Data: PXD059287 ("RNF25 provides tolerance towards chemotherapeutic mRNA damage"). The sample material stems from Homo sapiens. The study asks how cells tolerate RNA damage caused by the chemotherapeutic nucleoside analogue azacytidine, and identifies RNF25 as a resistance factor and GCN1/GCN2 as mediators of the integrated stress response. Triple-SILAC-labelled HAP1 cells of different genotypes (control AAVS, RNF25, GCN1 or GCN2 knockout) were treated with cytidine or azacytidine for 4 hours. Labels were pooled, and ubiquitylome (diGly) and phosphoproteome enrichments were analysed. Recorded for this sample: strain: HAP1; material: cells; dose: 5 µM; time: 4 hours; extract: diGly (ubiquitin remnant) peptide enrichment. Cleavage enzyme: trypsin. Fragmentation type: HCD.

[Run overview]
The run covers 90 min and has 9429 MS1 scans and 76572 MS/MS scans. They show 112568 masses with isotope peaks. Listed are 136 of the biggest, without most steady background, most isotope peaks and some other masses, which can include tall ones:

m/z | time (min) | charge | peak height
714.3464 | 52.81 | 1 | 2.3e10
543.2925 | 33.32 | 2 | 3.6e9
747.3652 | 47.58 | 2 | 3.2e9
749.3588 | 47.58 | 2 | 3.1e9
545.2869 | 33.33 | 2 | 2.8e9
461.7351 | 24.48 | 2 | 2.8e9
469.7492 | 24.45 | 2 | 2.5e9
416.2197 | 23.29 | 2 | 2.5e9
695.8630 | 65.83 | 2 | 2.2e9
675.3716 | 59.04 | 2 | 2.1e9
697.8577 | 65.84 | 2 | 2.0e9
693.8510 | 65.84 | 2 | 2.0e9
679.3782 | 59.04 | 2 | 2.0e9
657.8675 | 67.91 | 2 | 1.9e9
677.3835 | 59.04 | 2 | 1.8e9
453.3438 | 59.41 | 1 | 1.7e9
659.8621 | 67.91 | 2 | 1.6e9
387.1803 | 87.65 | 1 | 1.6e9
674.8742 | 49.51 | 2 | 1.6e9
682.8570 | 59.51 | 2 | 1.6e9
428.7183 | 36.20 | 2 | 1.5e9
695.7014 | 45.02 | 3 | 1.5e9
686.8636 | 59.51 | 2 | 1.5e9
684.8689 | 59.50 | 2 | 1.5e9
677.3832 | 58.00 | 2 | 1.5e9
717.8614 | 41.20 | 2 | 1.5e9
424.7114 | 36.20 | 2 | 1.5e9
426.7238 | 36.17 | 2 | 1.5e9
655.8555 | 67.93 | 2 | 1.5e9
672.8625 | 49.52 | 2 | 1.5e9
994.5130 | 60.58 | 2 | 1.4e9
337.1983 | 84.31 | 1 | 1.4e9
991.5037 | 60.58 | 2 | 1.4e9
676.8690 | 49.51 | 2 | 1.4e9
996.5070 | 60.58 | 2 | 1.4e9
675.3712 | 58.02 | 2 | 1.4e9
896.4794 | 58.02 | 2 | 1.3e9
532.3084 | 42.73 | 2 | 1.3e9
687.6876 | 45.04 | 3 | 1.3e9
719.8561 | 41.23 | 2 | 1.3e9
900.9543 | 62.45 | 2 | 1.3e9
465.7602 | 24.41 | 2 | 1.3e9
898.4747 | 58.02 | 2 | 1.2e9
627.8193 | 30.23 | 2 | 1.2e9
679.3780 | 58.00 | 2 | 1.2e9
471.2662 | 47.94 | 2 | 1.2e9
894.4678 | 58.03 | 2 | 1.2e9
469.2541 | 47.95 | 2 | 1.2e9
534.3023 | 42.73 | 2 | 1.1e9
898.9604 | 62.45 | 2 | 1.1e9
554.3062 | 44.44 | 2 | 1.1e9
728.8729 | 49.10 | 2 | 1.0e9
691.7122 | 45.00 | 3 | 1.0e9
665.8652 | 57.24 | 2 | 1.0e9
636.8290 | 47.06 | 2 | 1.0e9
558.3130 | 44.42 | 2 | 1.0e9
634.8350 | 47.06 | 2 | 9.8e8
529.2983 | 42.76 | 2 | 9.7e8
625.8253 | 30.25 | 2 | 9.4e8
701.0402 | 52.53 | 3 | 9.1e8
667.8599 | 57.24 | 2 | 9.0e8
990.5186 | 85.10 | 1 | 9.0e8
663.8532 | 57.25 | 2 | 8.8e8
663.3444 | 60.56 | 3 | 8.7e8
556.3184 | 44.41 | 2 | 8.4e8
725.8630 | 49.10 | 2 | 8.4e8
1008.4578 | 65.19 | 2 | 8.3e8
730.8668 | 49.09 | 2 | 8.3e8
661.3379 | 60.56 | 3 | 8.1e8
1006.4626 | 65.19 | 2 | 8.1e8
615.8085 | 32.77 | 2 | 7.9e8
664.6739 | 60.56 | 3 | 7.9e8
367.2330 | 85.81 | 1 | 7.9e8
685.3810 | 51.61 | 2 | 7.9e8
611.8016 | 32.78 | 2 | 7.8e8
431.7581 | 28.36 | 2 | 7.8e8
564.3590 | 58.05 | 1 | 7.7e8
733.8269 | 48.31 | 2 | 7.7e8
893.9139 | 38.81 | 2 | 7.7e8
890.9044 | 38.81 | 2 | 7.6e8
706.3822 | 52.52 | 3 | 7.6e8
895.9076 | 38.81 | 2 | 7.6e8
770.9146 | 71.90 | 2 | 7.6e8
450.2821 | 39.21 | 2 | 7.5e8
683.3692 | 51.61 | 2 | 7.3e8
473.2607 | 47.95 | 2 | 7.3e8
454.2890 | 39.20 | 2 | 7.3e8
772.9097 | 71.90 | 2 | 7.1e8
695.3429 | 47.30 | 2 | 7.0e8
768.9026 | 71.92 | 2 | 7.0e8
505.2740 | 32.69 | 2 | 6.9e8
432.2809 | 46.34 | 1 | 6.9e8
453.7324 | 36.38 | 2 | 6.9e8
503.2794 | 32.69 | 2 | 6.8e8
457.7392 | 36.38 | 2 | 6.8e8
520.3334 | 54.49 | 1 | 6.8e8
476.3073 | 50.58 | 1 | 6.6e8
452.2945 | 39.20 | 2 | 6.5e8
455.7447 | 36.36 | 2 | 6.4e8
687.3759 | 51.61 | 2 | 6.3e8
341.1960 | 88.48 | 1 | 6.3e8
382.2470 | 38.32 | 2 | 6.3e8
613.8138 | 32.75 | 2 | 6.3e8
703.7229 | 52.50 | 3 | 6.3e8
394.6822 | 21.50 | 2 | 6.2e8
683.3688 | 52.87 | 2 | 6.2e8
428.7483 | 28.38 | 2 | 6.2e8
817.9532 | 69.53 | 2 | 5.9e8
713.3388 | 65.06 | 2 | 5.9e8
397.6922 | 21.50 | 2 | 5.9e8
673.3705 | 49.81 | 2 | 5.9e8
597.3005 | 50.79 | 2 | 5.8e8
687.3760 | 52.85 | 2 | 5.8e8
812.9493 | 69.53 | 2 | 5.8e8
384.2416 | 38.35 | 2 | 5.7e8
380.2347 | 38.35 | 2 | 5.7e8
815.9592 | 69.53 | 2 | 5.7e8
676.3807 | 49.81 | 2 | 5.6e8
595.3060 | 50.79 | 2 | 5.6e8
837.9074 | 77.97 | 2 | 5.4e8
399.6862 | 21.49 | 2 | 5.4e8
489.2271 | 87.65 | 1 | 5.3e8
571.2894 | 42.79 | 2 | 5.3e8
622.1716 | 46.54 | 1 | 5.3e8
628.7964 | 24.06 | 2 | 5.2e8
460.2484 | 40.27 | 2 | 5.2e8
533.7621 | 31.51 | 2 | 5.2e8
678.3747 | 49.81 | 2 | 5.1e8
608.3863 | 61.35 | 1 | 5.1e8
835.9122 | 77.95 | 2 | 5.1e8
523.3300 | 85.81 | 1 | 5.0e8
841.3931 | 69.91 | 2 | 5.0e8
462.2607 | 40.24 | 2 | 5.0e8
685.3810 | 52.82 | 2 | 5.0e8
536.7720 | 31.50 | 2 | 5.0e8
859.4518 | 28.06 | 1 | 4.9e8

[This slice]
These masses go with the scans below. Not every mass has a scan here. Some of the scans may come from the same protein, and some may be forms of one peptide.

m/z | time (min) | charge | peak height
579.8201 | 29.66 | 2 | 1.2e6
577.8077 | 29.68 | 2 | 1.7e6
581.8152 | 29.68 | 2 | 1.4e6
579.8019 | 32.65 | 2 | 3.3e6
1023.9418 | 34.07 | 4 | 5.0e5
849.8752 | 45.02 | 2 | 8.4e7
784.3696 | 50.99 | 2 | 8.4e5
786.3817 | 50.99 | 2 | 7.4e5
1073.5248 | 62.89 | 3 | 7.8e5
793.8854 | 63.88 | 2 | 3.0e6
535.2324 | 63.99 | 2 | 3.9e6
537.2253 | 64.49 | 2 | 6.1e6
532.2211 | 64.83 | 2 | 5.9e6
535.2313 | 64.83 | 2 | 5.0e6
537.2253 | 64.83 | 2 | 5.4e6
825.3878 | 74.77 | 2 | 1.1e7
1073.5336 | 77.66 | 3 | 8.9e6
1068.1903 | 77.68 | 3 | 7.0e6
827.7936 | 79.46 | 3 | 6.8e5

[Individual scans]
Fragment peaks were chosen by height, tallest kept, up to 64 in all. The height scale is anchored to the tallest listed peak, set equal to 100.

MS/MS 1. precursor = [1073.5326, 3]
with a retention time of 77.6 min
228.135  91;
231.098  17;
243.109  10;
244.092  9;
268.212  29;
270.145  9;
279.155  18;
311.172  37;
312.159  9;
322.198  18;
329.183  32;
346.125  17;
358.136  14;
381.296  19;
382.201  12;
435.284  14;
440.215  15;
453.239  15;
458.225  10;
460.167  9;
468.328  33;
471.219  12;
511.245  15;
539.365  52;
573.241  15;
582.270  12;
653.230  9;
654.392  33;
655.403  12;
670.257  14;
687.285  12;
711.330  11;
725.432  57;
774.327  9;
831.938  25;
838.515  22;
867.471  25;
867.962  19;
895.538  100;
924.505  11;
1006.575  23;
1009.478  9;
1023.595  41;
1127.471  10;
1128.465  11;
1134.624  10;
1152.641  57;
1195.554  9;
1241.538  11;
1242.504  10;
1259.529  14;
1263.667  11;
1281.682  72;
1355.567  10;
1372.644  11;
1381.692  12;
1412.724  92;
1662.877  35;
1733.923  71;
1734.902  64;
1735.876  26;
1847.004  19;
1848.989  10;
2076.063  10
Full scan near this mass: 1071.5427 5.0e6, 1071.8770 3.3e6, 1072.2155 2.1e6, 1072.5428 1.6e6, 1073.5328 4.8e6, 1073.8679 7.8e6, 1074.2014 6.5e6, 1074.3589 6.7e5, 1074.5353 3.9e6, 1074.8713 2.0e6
Ions assigned: 831.938 is y14++ | 228.135 is b2+ | 329.183 is b3+ | 458.225 is b4+ | 573.241 is b5+ | 687.285 is b6+ | 774.327 is b7+ | 1259.529 is b11+ | 1372.644 is y24-NH3++ | 311.172 is b3-H2O+ | 312.159 is b3-NH3+ | 440.215 is b4-H2O+ | 670.257 is b6-NH3+ | 1127.471 is b10-NH3+ | 1242.504 is b11-NH3+ | 1355.567 is b12-NH3+ | 346.125 is TED internal | 358.136 is NQD internal | 460.167 is TEDN internal | 471.219 is NQDL internal | 1128.465 is b10-NH3+ isotope
Proposed sequence: NLTEDNSQNQDLIAKM[Oxidation]EEQGLADASLLK[GG], probability 90%

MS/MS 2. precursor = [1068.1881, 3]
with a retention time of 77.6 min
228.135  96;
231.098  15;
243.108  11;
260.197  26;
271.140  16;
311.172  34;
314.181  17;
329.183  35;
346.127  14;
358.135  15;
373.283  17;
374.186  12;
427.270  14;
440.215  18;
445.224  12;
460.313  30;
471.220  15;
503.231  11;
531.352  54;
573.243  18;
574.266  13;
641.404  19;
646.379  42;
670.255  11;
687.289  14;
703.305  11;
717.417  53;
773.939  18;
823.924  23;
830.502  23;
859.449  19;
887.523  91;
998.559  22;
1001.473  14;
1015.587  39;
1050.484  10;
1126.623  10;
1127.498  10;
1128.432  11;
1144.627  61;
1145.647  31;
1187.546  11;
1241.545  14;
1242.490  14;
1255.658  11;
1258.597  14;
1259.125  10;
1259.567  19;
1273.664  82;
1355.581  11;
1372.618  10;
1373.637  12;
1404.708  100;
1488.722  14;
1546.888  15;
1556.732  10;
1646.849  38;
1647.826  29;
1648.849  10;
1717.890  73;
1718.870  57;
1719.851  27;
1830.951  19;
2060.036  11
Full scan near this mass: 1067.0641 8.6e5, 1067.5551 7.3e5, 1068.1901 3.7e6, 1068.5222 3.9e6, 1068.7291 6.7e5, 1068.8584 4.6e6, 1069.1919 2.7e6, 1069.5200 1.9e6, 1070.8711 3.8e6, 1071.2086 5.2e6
Compared with scan 1, this peptide measures about 16.03 Da lighter. Recurring here: that scan's b2+, b3+ and b6+. Moved by the same mass, divided by the ion's charge: that scan's y14++ to 823.924.
Ions assigned: 260.197 is y2+ | 373.283 is y3+ | 460.313 is y4+ | 531.352 is y5+ | 646.379 is y6+ | 717.417 is y7+ | 830.502 is y8+ | 887.523 is y9+ | 1015.587 is y10+ | 1144.627 is y11+ | 1273.664 is y12+ | 1404.708 is y13+ | 1646.849 is y14+ | 823.924 is y14++ | 1717.890 is y15+ | 859.449 is y15++ | 1830.951 is y16+ | 228.135 is b2+ | 329.183 is b3+ | 687.289 is b6+ | 1372.618 is b12+ | 1556.732 is b14+ | 998.559 is y10-NH3+ | 1126.623 is y11-H2O+ | 1255.658 is y12-H2O+ | 311.172 is b3-H2O+ | 440.215 is b4-H2O+ | 1242.490 is b11-NH3+ | 1355.581 is b12-NH3+ | 231.098 is TE internal | 243.108 is QN internal | 314.181 is AK[GG] internal | 346.127 is TED internal | 358.135 is NQD internal | 374.186 is K[GG]M internal | 427.270 is IAK[GG] internal | 445.224 is AK[GG]M internal | 471.220 is NQDL internal | 503.231 is K[GG]ME internal | 574.266 is AK[GG]ME internal
Proposed sequence: NLTEDNSQNQDLIAK[GG]MEEQGLADASLLK, probability 99%

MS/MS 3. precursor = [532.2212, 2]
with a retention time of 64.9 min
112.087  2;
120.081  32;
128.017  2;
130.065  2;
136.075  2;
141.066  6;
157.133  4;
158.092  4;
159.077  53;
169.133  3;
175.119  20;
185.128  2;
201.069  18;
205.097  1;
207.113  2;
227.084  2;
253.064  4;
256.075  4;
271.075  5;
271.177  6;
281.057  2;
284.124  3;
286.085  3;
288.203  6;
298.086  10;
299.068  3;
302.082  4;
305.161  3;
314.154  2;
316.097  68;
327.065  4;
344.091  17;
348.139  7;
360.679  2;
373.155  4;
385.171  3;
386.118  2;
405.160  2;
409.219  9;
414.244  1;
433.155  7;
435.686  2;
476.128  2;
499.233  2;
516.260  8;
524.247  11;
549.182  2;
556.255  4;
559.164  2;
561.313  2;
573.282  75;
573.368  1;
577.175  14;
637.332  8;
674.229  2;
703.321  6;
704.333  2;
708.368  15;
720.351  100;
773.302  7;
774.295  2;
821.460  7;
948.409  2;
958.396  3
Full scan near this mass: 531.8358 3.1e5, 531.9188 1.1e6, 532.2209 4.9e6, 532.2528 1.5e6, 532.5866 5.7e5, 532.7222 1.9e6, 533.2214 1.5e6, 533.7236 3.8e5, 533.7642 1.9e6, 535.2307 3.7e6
Ions assigned: 175.119 is y1+ | 288.203 is y2+ | 516.260 is y3+ | 573.282 is y4+ | 720.351 is y5+ | 360.679 is y5++ | 948.409 is y6+ | 344.091 is b2+ | 158.092 is y1-NH3+ | 271.177 is y2-NH3+ | 499.233 is y3-NH3+ | 556.255 is y4-NH3+ | 703.321 is y5-NH3+ | 316.097 is a2+ | 205.097 is FG internal | 286.085 is GC[+125.0477] internal | 433.155 is C[+125.0477]FG internal | 112.087 is imm. R-NH3 | 120.081 is imm. F
Proposed sequence: DC[+125.0477]FGC[+125.0477]LR, probability 90%

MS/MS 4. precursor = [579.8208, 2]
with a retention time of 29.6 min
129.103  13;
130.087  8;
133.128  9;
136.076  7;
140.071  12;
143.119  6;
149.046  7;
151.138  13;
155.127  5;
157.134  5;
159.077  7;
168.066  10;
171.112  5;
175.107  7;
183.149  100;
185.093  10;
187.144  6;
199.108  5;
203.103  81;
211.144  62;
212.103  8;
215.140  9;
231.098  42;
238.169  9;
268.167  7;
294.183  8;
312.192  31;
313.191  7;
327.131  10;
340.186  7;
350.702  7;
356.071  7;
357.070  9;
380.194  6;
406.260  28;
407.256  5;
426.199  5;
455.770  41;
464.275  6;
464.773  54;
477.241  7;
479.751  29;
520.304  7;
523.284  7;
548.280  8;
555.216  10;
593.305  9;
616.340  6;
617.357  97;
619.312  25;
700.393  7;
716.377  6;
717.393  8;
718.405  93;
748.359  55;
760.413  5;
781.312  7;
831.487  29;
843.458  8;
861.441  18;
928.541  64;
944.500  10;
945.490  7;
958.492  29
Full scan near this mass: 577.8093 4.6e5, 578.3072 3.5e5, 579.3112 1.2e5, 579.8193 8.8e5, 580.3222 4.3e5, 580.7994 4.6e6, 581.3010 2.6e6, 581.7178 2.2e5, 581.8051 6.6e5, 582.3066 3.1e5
Ions assigned: 151.138 is y1+ | 238.169 is y2+ | 406.260 is y4+ | 520.304 is y5+ | 617.357 is y6+ | 718.405 is y7+ | 831.487 is y8+ | 928.541 is y9+ | 464.773 is y9++ | 231.098 is b2+ | 133.128 is y1-H2O+ | 700.393 is y7-H2O+ | 350.702 is y7-H2O++ | 455.770 is y9-H2O++ | 203.103 is a2+ | 159.077 is AS internal | 171.112 is TP-CO internal | 183.149 is PL-CO internal | 187.144 is LT-CO internal | 199.108 is TP internal | 211.144 is PL internal | 212.103 is PN internal | 215.140 is LT internal | 294.183 is PLT-H2O internal | 312.192 is PLT internal | 340.186 is EPL internal | 380.194 is PNPA internal
Proposed sequence: TEPLTPNPASK[Label:2H(4)], probability 99%

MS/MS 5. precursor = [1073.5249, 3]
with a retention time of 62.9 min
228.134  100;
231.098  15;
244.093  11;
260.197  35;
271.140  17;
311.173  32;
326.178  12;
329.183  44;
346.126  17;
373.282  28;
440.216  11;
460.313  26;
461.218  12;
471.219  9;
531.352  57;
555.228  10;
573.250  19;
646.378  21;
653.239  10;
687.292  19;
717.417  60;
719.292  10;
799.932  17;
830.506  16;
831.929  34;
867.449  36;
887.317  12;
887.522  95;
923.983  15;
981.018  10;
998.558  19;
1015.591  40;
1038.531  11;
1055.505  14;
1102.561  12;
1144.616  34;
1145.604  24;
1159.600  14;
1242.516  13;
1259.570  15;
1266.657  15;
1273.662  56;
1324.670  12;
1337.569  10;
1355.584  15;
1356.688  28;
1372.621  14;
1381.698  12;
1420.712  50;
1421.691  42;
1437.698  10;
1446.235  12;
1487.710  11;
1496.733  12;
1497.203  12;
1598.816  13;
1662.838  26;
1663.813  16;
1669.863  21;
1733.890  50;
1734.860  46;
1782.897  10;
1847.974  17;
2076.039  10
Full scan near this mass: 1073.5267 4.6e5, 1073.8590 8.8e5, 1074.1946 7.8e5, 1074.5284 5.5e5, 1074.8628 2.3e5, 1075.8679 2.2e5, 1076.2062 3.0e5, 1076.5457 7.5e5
The same precursor as scan 1, but 15 min earlier. A modification may sit on another residue here, which would move the fragments between the two sites. The peaks in common include that scan's b2+, b3+, b5+, b6+ and y14++.
Ions assigned: 260.197 is y2+ | 373.282 is y3+ | 460.313 is y4+ | 531.352 is y5+ | 646.378 is y6+ | 717.417 is y7+ | 830.506 is y8+ | 887.522 is y9+ | 1015.591 is y10+ | 1144.616 is y11+ | 1273.662 is y12+ | 1420.712 is y13+ | 1662.838 is y14+ | 831.929 is y14++ | 1733.890 is y15+ | 867.449 is y15++ | 923.983 is y16++ | 1266.657 is y22++ | 228.134 is b2+ | 329.183 is b3+ | 573.250 is b5+ | 687.292 is b6+ | 1372.621 is b12+ | 998.558 is y10-NH3+ | 1487.710 is y26-NH3++ | 311.173 is b3-H2O+ | 440.216 is b4-H2O+ | 1355.584 is b12-NH3+ | 231.098 is TE internal | 244.093 is QD internal | 346.126 is TED internal | 461.218 is AK[GG]M[Oxidation] internal | 471.219 is NQDL internal
Proposed sequence: NLTEDNSQNQDLIAK[GG]M[Oxidation]EEQGLADASLLK, probability 99%

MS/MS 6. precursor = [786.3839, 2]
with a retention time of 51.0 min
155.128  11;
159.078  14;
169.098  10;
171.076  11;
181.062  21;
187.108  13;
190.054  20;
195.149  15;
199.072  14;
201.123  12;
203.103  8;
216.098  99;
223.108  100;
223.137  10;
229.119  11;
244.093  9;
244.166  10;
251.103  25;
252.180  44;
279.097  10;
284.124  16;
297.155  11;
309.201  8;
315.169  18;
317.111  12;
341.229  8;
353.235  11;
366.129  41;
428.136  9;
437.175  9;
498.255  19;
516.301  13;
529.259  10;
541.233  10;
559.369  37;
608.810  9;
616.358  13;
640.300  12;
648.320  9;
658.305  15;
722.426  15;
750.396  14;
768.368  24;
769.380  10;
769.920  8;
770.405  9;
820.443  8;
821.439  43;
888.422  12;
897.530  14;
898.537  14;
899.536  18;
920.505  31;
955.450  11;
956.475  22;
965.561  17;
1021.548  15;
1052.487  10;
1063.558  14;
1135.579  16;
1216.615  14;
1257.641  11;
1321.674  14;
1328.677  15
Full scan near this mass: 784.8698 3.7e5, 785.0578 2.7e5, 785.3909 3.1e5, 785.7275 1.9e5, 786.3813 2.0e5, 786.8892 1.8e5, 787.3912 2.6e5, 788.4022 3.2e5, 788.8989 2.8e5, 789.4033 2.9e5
Ions assigned: 353.235 is y3+ | 516.301 is y4+ | 750.396 is y6+ | 821.439 is y7+ | 920.505 is y8+ | 1021.548 is y9+ | 1135.579 is y10+ | 1321.674 is y12+ | 251.103 is b2+ | 366.129 is b3+ | 437.175 is b4+ | 223.108 is a2+ | 297.155 is NTV-H2O internal | 315.169 is NTV internal
Proposed sequence: SYDANTVASFYTTK[Label:2H(4)], probability 99%

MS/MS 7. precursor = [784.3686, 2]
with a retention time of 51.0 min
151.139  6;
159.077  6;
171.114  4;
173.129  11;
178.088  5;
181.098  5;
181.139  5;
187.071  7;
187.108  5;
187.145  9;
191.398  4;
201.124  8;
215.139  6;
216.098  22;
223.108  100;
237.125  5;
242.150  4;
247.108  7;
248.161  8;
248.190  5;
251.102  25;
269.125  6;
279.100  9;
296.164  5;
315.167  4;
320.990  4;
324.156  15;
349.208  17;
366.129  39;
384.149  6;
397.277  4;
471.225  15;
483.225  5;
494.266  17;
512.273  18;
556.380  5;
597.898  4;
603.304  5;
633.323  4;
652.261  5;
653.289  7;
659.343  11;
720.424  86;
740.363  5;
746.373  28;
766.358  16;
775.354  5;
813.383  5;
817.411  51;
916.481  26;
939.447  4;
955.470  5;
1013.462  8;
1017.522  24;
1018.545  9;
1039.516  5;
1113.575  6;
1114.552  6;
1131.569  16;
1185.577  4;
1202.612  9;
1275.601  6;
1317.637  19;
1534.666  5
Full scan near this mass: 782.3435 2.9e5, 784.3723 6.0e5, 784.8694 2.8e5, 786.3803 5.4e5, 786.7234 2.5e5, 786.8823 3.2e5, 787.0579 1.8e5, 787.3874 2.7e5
Relative to scan 6, this peptide measures about 4.03 Da lighter. Shared peaks include scan 6's b2+ and b3+. Moved by the same mass: scan 6's y3+ to 349.208, y4+ to 512.273, y6+ to 746.373, y7+ to 817.411, y8+ to 916.481.
Ions assigned: 248.161 is y2+ | 349.208 is y3+ | 512.273 is y4+ | 659.343 is y5+ | 746.373 is y6+ | 817.411 is y7+ | 916.481 is y8+ | 1017.522 is y9+ | 1131.569 is y10+ | 1202.612 is y11+ | 1317.637 is y12+ | 251.102 is b2+ | 366.129 is b3+ | 652.261 is b6+ | 494.266 is y4-H2O+ | 1114.552 is y10-NH3+ | 1185.577 is y11-NH3+ | 223.108 is a2+ | 159.077 is AS internal | 171.114 is VA internal | 173.129 is TV-CO internal | 187.071 is DA internal | 201.124 is TV internal | 216.098 is NT internal | 279.100 is YD internal | 315.167 is NTV internal
Proposed sequence: SYDANTVASFYTTK, probability 99%

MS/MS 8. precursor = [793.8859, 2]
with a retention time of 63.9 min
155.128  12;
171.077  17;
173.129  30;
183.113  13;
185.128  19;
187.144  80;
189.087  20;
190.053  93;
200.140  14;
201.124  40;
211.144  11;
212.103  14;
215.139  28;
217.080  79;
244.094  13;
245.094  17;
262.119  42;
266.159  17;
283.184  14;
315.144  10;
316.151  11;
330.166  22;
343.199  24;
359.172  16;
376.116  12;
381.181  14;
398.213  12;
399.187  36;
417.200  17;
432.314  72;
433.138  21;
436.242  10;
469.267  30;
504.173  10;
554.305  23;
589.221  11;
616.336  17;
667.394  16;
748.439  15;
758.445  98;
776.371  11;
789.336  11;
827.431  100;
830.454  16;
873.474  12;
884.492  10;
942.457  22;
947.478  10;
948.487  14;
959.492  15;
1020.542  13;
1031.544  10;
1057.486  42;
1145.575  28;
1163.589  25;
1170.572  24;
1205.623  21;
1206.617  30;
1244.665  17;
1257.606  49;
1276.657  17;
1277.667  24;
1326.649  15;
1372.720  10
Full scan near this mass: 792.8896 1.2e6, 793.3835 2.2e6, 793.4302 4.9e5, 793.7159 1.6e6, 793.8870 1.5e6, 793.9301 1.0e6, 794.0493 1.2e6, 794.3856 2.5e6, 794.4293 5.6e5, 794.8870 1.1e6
Ions assigned: 155.128 is y1+ | 283.184 is y2+ | 469.267 is y3+ | 616.336 is y4+ | 827.431 is y6+ | 942.457 is y7+ | 1057.486 is y8+ | 1170.572 is y9+ | 1257.606 is y10+ | 217.080 is b2+ | 330.166 is b3+ | 417.200 is b4+ | 266.159 is y2-NH3+ | 399.187 is b4-H2O+ | 189.087 is a2+ | 316.151 is DIS internal | 359.172 is PNF internal
Proposed sequence: TDISLDDPNFWQK[Label:13C(6)15N(2)], probability 99%

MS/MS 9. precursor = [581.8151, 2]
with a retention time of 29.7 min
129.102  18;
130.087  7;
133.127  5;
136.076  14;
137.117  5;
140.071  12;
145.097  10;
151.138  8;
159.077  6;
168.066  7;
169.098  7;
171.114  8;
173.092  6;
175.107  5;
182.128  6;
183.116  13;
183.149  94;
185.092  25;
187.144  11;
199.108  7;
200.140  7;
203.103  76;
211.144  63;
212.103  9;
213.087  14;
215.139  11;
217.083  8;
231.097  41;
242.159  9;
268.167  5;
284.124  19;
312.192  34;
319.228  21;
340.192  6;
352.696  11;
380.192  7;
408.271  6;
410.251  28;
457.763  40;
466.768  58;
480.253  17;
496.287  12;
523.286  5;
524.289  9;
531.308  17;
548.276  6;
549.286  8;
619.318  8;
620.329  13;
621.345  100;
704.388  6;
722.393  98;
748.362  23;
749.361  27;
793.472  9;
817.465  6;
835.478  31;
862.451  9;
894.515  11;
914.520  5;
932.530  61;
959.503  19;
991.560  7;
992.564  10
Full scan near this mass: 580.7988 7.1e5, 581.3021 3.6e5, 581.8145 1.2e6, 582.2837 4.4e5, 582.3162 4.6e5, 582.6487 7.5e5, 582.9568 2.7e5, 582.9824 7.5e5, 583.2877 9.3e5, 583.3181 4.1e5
Compared with scan 4, this peptide measures about 3.99 Da heavier. Recurring here: scan 4's b2+. Moved by the same mass: that scan's y2+ to 242.159, y4+ to 410.251, y5+ to 524.289, y6+ to 621.345, y7+ to 722.393.
Ions assigned: 242.159 is y2+ | 410.251 is y4+ | 524.289 is y5+ | 621.345 is y6+ | 722.393 is y7+ | 835.478 is y8+ | 932.530 is y9+ | 466.768 is y9++ | 231.097 is b2+ | 137.117 is y1-H2O+ | 704.388 is y7-H2O+ | 352.696 is y7-H2O++ | 817.465 is y8-H2O+ | 914.520 is y9-H2O+ | 457.763 is y9-H2O++ | 213.087 is b2-H2O+ | 203.103 is a2+ | 159.077 is AS internal | 169.098 is PA internal | 171.114 is TP-CO internal | 183.149 is PL-CO internal | 187.144 is LT-CO internal | 199.108 is TP internal | 211.144 is PL internal | 212.103 is PN internal | 215.139 is LT internal | 312.192 is PLT internal | 380.192 is PNPA internal | 523.286 is PLTPN internal
Proposed sequence: TEPLTPNPASK[Label:13C(6)15N(2)], probability 99%

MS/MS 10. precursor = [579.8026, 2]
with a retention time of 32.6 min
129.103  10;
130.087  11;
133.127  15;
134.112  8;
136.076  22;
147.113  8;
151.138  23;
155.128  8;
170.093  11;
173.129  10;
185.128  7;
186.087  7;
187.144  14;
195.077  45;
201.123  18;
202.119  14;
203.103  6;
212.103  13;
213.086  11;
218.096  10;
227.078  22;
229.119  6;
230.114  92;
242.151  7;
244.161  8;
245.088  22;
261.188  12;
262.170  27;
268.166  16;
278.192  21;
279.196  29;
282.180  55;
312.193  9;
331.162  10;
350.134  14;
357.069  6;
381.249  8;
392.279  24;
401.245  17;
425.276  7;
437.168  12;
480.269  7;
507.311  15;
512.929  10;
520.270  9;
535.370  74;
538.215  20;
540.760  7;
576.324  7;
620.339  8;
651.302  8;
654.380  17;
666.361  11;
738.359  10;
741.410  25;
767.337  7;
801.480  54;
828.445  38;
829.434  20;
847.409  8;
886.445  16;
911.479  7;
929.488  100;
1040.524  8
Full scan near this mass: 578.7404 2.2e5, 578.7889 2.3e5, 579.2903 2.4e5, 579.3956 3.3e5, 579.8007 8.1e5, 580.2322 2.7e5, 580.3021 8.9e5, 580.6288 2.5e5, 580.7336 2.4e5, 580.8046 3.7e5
Ions assigned: 151.138 is y1+ | 279.196 is y2+ | 392.279 is y3+ | 507.311 is y4+ | 654.380 is y5+ | 741.410 is y6+ | 828.445 is y7+ | 929.488 is y8+ | 230.114 is b2+ | 331.162 is b3+ | 133.127 is y1-H2O+ | 134.112 is y1-NH3+ | 261.188 is y2-H2O+ | 262.170 is y2-NH3+ | 911.479 is y8-H2O+ | 1040.524 is y9-NH3+ | 520.270 is y9-H2O++ | 212.103 is b2-H2O+ | 213.086 is b2-NH3+ | 202.119 is a2+ | 350.134 is SFD internal | 437.168 is SSFD internal
Proposed sequence: TQTSSFDIQK[Label:2H(4)], probability 99%

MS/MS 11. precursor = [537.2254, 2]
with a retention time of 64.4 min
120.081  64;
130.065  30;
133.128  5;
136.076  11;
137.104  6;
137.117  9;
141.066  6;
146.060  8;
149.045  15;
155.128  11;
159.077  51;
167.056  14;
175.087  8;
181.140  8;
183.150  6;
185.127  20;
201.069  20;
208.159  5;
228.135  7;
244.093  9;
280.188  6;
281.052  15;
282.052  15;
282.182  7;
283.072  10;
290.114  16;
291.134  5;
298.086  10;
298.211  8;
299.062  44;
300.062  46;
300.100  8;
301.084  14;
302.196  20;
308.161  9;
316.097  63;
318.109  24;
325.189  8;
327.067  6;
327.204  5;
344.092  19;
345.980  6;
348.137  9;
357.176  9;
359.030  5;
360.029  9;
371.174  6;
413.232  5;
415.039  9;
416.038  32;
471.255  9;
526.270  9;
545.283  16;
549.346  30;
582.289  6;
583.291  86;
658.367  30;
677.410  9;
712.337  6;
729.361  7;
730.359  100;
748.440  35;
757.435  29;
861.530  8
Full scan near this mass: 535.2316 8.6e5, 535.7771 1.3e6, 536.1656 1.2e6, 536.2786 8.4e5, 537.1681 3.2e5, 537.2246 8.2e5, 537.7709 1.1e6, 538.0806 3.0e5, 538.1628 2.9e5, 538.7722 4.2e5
Against scan 3, the neutral mass is about 10.01 Da heavier. Recurring here: that scan's b2+. Moved by the same mass: scan 3's y1+ to 185.127, y2+ to 298.211, y3+ to 526.270, y4+ to 583.291, y5+ to 730.359.
Ions assigned: 185.127 is y1+ | 298.211 is y2+ | 526.270 is y3+ | 583.291 is y4+ | 730.359 is y5+ | 344.092 is b2+ | 316.097 is a2+ | 120.081 is imm. F
Proposed sequence: DC[+125.0477]FGC[+125.0477]LR[+10.0083], probability 85%

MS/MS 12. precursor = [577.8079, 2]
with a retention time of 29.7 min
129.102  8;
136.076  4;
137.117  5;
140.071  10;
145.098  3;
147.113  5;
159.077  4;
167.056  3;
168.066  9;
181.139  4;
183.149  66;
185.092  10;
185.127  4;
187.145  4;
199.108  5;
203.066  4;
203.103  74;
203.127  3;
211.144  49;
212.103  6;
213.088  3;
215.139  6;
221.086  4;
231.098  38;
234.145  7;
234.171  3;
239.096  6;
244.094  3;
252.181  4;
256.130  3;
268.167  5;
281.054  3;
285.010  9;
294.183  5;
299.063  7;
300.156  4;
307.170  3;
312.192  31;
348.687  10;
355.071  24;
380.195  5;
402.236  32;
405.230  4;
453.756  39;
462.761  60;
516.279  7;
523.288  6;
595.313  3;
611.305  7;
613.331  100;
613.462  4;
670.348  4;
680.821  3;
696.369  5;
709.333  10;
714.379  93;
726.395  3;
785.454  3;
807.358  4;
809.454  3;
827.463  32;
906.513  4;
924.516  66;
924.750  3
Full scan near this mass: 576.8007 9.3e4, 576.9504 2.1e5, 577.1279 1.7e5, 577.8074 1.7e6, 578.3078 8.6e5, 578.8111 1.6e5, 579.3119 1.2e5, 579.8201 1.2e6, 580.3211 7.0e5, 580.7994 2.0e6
Relative to scan 4, the neutral mass is about 4.03 Da lighter. Recurring here: that scan's b2+. Shifted by that mass: scan 4's y1+ to 147.113, y2+ to 234.145, y4+ to 402.236, y5+ to 516.279, y6+ to 613.331.
Ions assigned: 147.113 is y1+ | 234.145 is y2+ | 402.236 is y4+ | 516.279 is y5+ | 613.331 is y6+ | 307.170 is y6++ | 714.379 is y7+ | 827.463 is y8+ | 924.516 is y9+ | 462.761 is y9++ | 231.098 is b2+ | 129.102 is y1-H2O+ | 696.369 is y7-H2O+ | 348.687 is y7-H2O++ | 809.454 is y8-H2O+ | 405.230 is y8-H2O++ | 906.513 is y9-H2O+ | 453.756 is y9-H2O++ | 213.088 is b2-H2O+ | 203.103 is a2+ | 300.156 is a3+ | 159.077 is AS internal | 183.149 is PL-CO internal | 187.145 is LT-CO internal | 199.108 is TP internal | 211.144 is PL internal | 212.103 is PN internal | 215.139 is LT internal | 256.130 is PAS internal | 294.183 is PLT-H2O internal | 312.192 is PLT internal | 380.195 is PNPA internal | 523.288 is PLTPN internal
Proposed sequence: TEPLTPNPASK, probability 99%

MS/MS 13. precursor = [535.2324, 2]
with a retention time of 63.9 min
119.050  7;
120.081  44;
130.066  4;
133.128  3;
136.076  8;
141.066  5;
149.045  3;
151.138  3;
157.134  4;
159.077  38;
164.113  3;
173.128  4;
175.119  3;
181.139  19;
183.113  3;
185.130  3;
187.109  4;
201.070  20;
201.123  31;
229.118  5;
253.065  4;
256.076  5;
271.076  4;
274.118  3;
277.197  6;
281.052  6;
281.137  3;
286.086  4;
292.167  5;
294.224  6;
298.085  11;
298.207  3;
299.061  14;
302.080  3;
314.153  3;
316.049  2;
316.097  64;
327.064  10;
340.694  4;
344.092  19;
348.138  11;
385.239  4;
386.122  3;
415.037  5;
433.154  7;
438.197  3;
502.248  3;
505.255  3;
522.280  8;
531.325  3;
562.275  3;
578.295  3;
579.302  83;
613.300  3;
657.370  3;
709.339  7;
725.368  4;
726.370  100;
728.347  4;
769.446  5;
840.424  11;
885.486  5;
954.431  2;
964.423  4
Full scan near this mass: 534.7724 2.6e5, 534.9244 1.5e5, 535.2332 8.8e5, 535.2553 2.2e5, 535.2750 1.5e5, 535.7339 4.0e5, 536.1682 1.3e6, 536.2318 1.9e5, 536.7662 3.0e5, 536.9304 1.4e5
Against scan 3, the neutral mass is about 6.02 Da heavier. The peaks in common include that scan's b2+. Moved by the same mass: scan 3's y1+ to 181.139, y2+ to 294.224, y3+ to 522.280, y4+ to 579.302, y5+ to 726.370.
Ions assigned: 181.139 is y1+ | 294.224 is y2+ | 522.280 is y3+ | 579.302 is y4+ | 726.370 is y5+ | 954.431 is y6+ | 344.092 is b2+ | 164.113 is y1-NH3+ | 277.197 is y2-NH3+ | 505.255 is y3-NH3+ | 562.275 is y4-NH3+ | 709.339 is y5-NH3+ | 316.097 is a2+ | 286.086 is GC[+125.0477] internal | 433.154 is C[+125.0477]FG internal | 120.081 is imm. F
Proposed sequence: DC[+125.0477]FGC[+125.0477]LR[+6.0201], probability 90%

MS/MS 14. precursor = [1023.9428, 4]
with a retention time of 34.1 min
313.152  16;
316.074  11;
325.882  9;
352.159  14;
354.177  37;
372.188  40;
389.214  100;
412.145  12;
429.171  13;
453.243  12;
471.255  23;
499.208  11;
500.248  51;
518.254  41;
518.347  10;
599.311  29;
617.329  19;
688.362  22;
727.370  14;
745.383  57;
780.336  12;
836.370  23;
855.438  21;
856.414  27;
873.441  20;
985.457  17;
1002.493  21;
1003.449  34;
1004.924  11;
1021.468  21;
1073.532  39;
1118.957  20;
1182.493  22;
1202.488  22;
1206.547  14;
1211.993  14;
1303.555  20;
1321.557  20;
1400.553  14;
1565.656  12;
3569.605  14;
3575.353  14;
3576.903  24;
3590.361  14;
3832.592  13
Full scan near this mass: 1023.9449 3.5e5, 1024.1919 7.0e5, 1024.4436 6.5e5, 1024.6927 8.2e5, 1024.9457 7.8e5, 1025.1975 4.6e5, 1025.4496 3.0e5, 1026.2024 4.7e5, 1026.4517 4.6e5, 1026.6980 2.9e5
Ions assigned: 389.214 is y2+ | 518.254 is y3+ | 617.329 is y4+ | 688.362 is y5+ | 745.383 is y6+ | 873.441 is y7+ | 1002.493 is y8+ | 1073.532 is y9+ | 836.370 is b7+ | 1021.468 is b9+ | 1206.547 is b11+ | 1321.557 is b12+ | 1182.493 is b21++ | 372.188 is y2-NH3+ | 500.248 is y3-H2O+ | 599.311 is y4-H2O+ | 727.370 is y6-H2O+ | 855.438 is y7-H2O+ | 856.414 is y7-NH3+ | 985.457 is y8-NH3+ | 1003.449 is b9-H2O+ | 1303.555 is b12-H2O+ | 1202.488 is b22-NH3++ | 313.152 is PSQ internal | 429.171 is QGQD internal | 453.243 is VEK[GG]-H2O internal | 471.255 is VEK[GG] internal
Proposed sequence: ETPWHGQGQGQDQDQDQDQGQGPSQESAAEQGAVEK[GG]Q, probability 90%

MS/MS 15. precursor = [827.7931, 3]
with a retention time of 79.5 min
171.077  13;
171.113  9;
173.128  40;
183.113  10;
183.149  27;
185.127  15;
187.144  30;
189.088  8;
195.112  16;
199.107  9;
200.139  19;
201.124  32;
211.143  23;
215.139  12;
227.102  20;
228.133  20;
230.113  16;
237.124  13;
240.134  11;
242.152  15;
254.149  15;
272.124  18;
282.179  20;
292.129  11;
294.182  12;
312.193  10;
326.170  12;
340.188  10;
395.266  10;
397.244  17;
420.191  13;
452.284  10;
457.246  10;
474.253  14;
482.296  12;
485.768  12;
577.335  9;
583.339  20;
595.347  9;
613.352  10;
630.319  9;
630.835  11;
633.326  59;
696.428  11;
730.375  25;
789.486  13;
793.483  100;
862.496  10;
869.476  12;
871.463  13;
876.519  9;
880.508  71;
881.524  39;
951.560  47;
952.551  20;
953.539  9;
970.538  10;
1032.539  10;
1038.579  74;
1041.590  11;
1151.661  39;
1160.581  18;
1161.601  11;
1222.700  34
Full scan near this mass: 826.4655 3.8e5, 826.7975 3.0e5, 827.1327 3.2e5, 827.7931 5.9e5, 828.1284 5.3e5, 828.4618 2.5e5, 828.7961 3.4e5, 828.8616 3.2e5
Ions assigned: 185.127 is y1+ | 282.179 is y2+ | 395.266 is y3+ | 482.296 is y4+ | 583.339 is y5+ | 696.428 is y6+ | 793.483 is y7+ | 397.244 is y7++ | 880.508 is y8+ | 951.560 is y9+ | 1038.579 is y10+ | 1151.661 is y11+ | 1222.700 is y12+ | 189.088 is b2+ | 613.352 is b6+ | 869.476 is b8+ | 1032.539 is b9+ | 1160.581 is b10+ | 862.496 is y8-H2O+ | 171.077 is b2-H2O+ | 272.124 is b3-H2O+ | 595.347 is b6-H2O+ | 171.113 is VA internal | 173.128 is LS-CO internal | 183.113 is LS-H2O internal | 183.149 is PL-CO internal | 187.144 is LT-CO internal | 199.107 is TP internal | 200.139 is QV-CO internal | 201.124 is LS internal | 211.143 is PL internal | 215.139 is LT internal | 228.133 is QV internal | 242.152 is LQ internal | 292.129 is QY internal | 294.182 is TPL-H2O internal | 312.193 is TPL internal | 420.191 is QQY internal | 452.284 is PLLQ internal
Proposed sequence: TSTPLLQQYQVALSASPLTSLPR[Label:13C(6)15N(4)], probability 99%

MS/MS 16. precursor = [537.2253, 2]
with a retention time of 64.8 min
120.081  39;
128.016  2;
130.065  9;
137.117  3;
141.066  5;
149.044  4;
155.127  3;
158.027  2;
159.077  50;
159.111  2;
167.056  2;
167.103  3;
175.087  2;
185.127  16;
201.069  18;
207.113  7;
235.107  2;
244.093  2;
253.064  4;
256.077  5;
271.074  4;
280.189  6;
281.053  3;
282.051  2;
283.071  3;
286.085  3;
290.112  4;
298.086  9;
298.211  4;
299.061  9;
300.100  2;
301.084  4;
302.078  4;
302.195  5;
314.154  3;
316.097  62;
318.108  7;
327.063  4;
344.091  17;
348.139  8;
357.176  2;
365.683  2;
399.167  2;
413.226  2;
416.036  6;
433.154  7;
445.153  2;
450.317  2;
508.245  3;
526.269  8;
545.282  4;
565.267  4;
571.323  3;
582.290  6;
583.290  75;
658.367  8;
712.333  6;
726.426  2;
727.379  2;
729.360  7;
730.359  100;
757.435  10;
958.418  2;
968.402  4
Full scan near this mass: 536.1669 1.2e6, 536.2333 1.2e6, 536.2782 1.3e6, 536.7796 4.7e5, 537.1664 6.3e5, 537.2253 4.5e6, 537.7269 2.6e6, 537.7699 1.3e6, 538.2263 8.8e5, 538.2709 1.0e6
The same precursor as scan 11 and at about the same time. The peaks in common include that scan's b2+, y1+, y2+, y3+, y4+ and y5+.
Ions assigned: 185.127 is y1+ | 298.211 is y2+ | 526.269 is y3+ | 583.290 is y4+ | 730.359 is y5+ | 365.683 is y5++ | 958.418 is y6+ | 344.091 is b2+ | 316.097 is a2+ | 286.085 is GC[+125.0477] internal | 399.167 is GC[+125.0477]L internal | 433.154 is C[+125.0477]FG internal | 120.081 is imm. F
Proposed sequence: DC[+125.0477]FGC[+125.0477]LR[+10.0083], probability 90%

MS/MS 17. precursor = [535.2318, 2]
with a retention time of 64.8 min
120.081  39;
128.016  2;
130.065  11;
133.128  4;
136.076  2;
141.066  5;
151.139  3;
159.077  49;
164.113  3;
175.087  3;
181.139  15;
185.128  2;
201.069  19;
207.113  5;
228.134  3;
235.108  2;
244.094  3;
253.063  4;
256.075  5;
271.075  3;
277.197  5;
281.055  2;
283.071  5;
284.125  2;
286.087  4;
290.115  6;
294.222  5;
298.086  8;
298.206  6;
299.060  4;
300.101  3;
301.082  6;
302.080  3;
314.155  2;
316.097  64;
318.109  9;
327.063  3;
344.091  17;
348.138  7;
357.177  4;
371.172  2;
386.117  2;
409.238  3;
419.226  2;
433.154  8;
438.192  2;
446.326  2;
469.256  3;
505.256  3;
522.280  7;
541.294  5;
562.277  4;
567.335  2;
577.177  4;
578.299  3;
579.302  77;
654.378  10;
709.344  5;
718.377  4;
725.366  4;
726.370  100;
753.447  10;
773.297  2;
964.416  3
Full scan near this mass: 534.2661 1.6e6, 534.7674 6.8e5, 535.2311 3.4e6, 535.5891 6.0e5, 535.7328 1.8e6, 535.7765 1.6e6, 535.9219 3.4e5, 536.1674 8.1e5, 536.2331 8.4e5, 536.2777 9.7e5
The same precursor as scan 13. Shared peaks include that scan's b2+, y1+, y2+, y3+, y4+ and y5+.
Ions assigned: 181.139 is y1+ | 294.222 is y2+ | 522.280 is y3+ | 579.302 is y4+ | 726.370 is y5+ | 344.091 is b2+ | 164.113 is y1-NH3+ | 277.197 is y2-NH3+ | 505.256 is y3-NH3+ | 562.277 is y4-NH3+ | 709.344 is y5-NH3+ | 316.097 is a2+ | 286.087 is GC[+125.0477] internal | 433.154 is C[+125.0477]FG internal | 120.081 is imm. F
Proposed sequence: DC[+125.0477]FGC[+125.0477]LR[+6.0201], probability 90%

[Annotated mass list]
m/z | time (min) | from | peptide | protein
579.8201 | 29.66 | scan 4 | TEPLTPNPASK[Label:2H(4)] | CHD9
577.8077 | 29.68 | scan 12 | TEPLTPNPASK | CHD9
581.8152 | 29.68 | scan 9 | TEPLTPNPASK[Label:13C(6)15N(2)] | CHD9
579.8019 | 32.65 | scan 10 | TQTSSFDIQK[Label:2H(4)] | CHD9
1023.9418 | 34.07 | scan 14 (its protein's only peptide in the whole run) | ETPWHGQGQGQDQDQDQDQGQGPSQESAAEQGAVEK[GG]Q | SYPL2 (rests on one peptide)
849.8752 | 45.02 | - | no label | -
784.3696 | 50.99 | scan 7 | SYDANTVASFYTTK | CHD9
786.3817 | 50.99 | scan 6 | SYDANTVASFYTTK[Label:2H(4)] | CHD9
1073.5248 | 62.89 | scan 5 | NLTEDNSQNQDLIAK[GG]M[Oxidation]EEQGLADASLLK | ATXN10
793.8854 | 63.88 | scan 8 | TDISLDDPNFWQK[Label:13C(6)15N(2)] | CHD9 (or a close relative)
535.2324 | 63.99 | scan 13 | DC[+125.0477]FGC[+125.0477]LR[+6.0201] | BANF1
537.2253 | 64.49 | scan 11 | DC[+125.0477]FGC[+125.0477]LR[+10.0083] | BANF1
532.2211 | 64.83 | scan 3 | DC[+125.0477]FGC[+125.0477]LR | BANF1
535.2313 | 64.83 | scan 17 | DC[+125.0477]FGC[+125.0477]LR[+6.0201] | BANF1
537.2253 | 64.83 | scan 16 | DC[+125.0477]FGC[+125.0477]LR[+10.0083] | BANF1
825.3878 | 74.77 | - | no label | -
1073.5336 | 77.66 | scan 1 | NLTEDNSQNQDLIAKM[Oxidation]EEQGLADASLLK[GG] | ATXN10
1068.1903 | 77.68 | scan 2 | NLTEDNSQNQDLIAK[GG]MEEQGLADASLLK | ATXN10
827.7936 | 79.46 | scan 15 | TSTPLLQQYQVALSASPLTSLPR[Label:13C(6)15N(4)] | CHD9

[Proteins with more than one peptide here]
- Scans 4, 6, 7, 8, 9, 10, 12 and 15: 5 peptides of Chromodomain-helicase-DNA-binding protein 9 (CHD9, Q3L8U1). These scans cover residues 1413-1425, 1589-1598, 2011-2033, 2109-2119 and 2286-2299 of its 2897 residues. 1 of the peptides could also come from a close relative.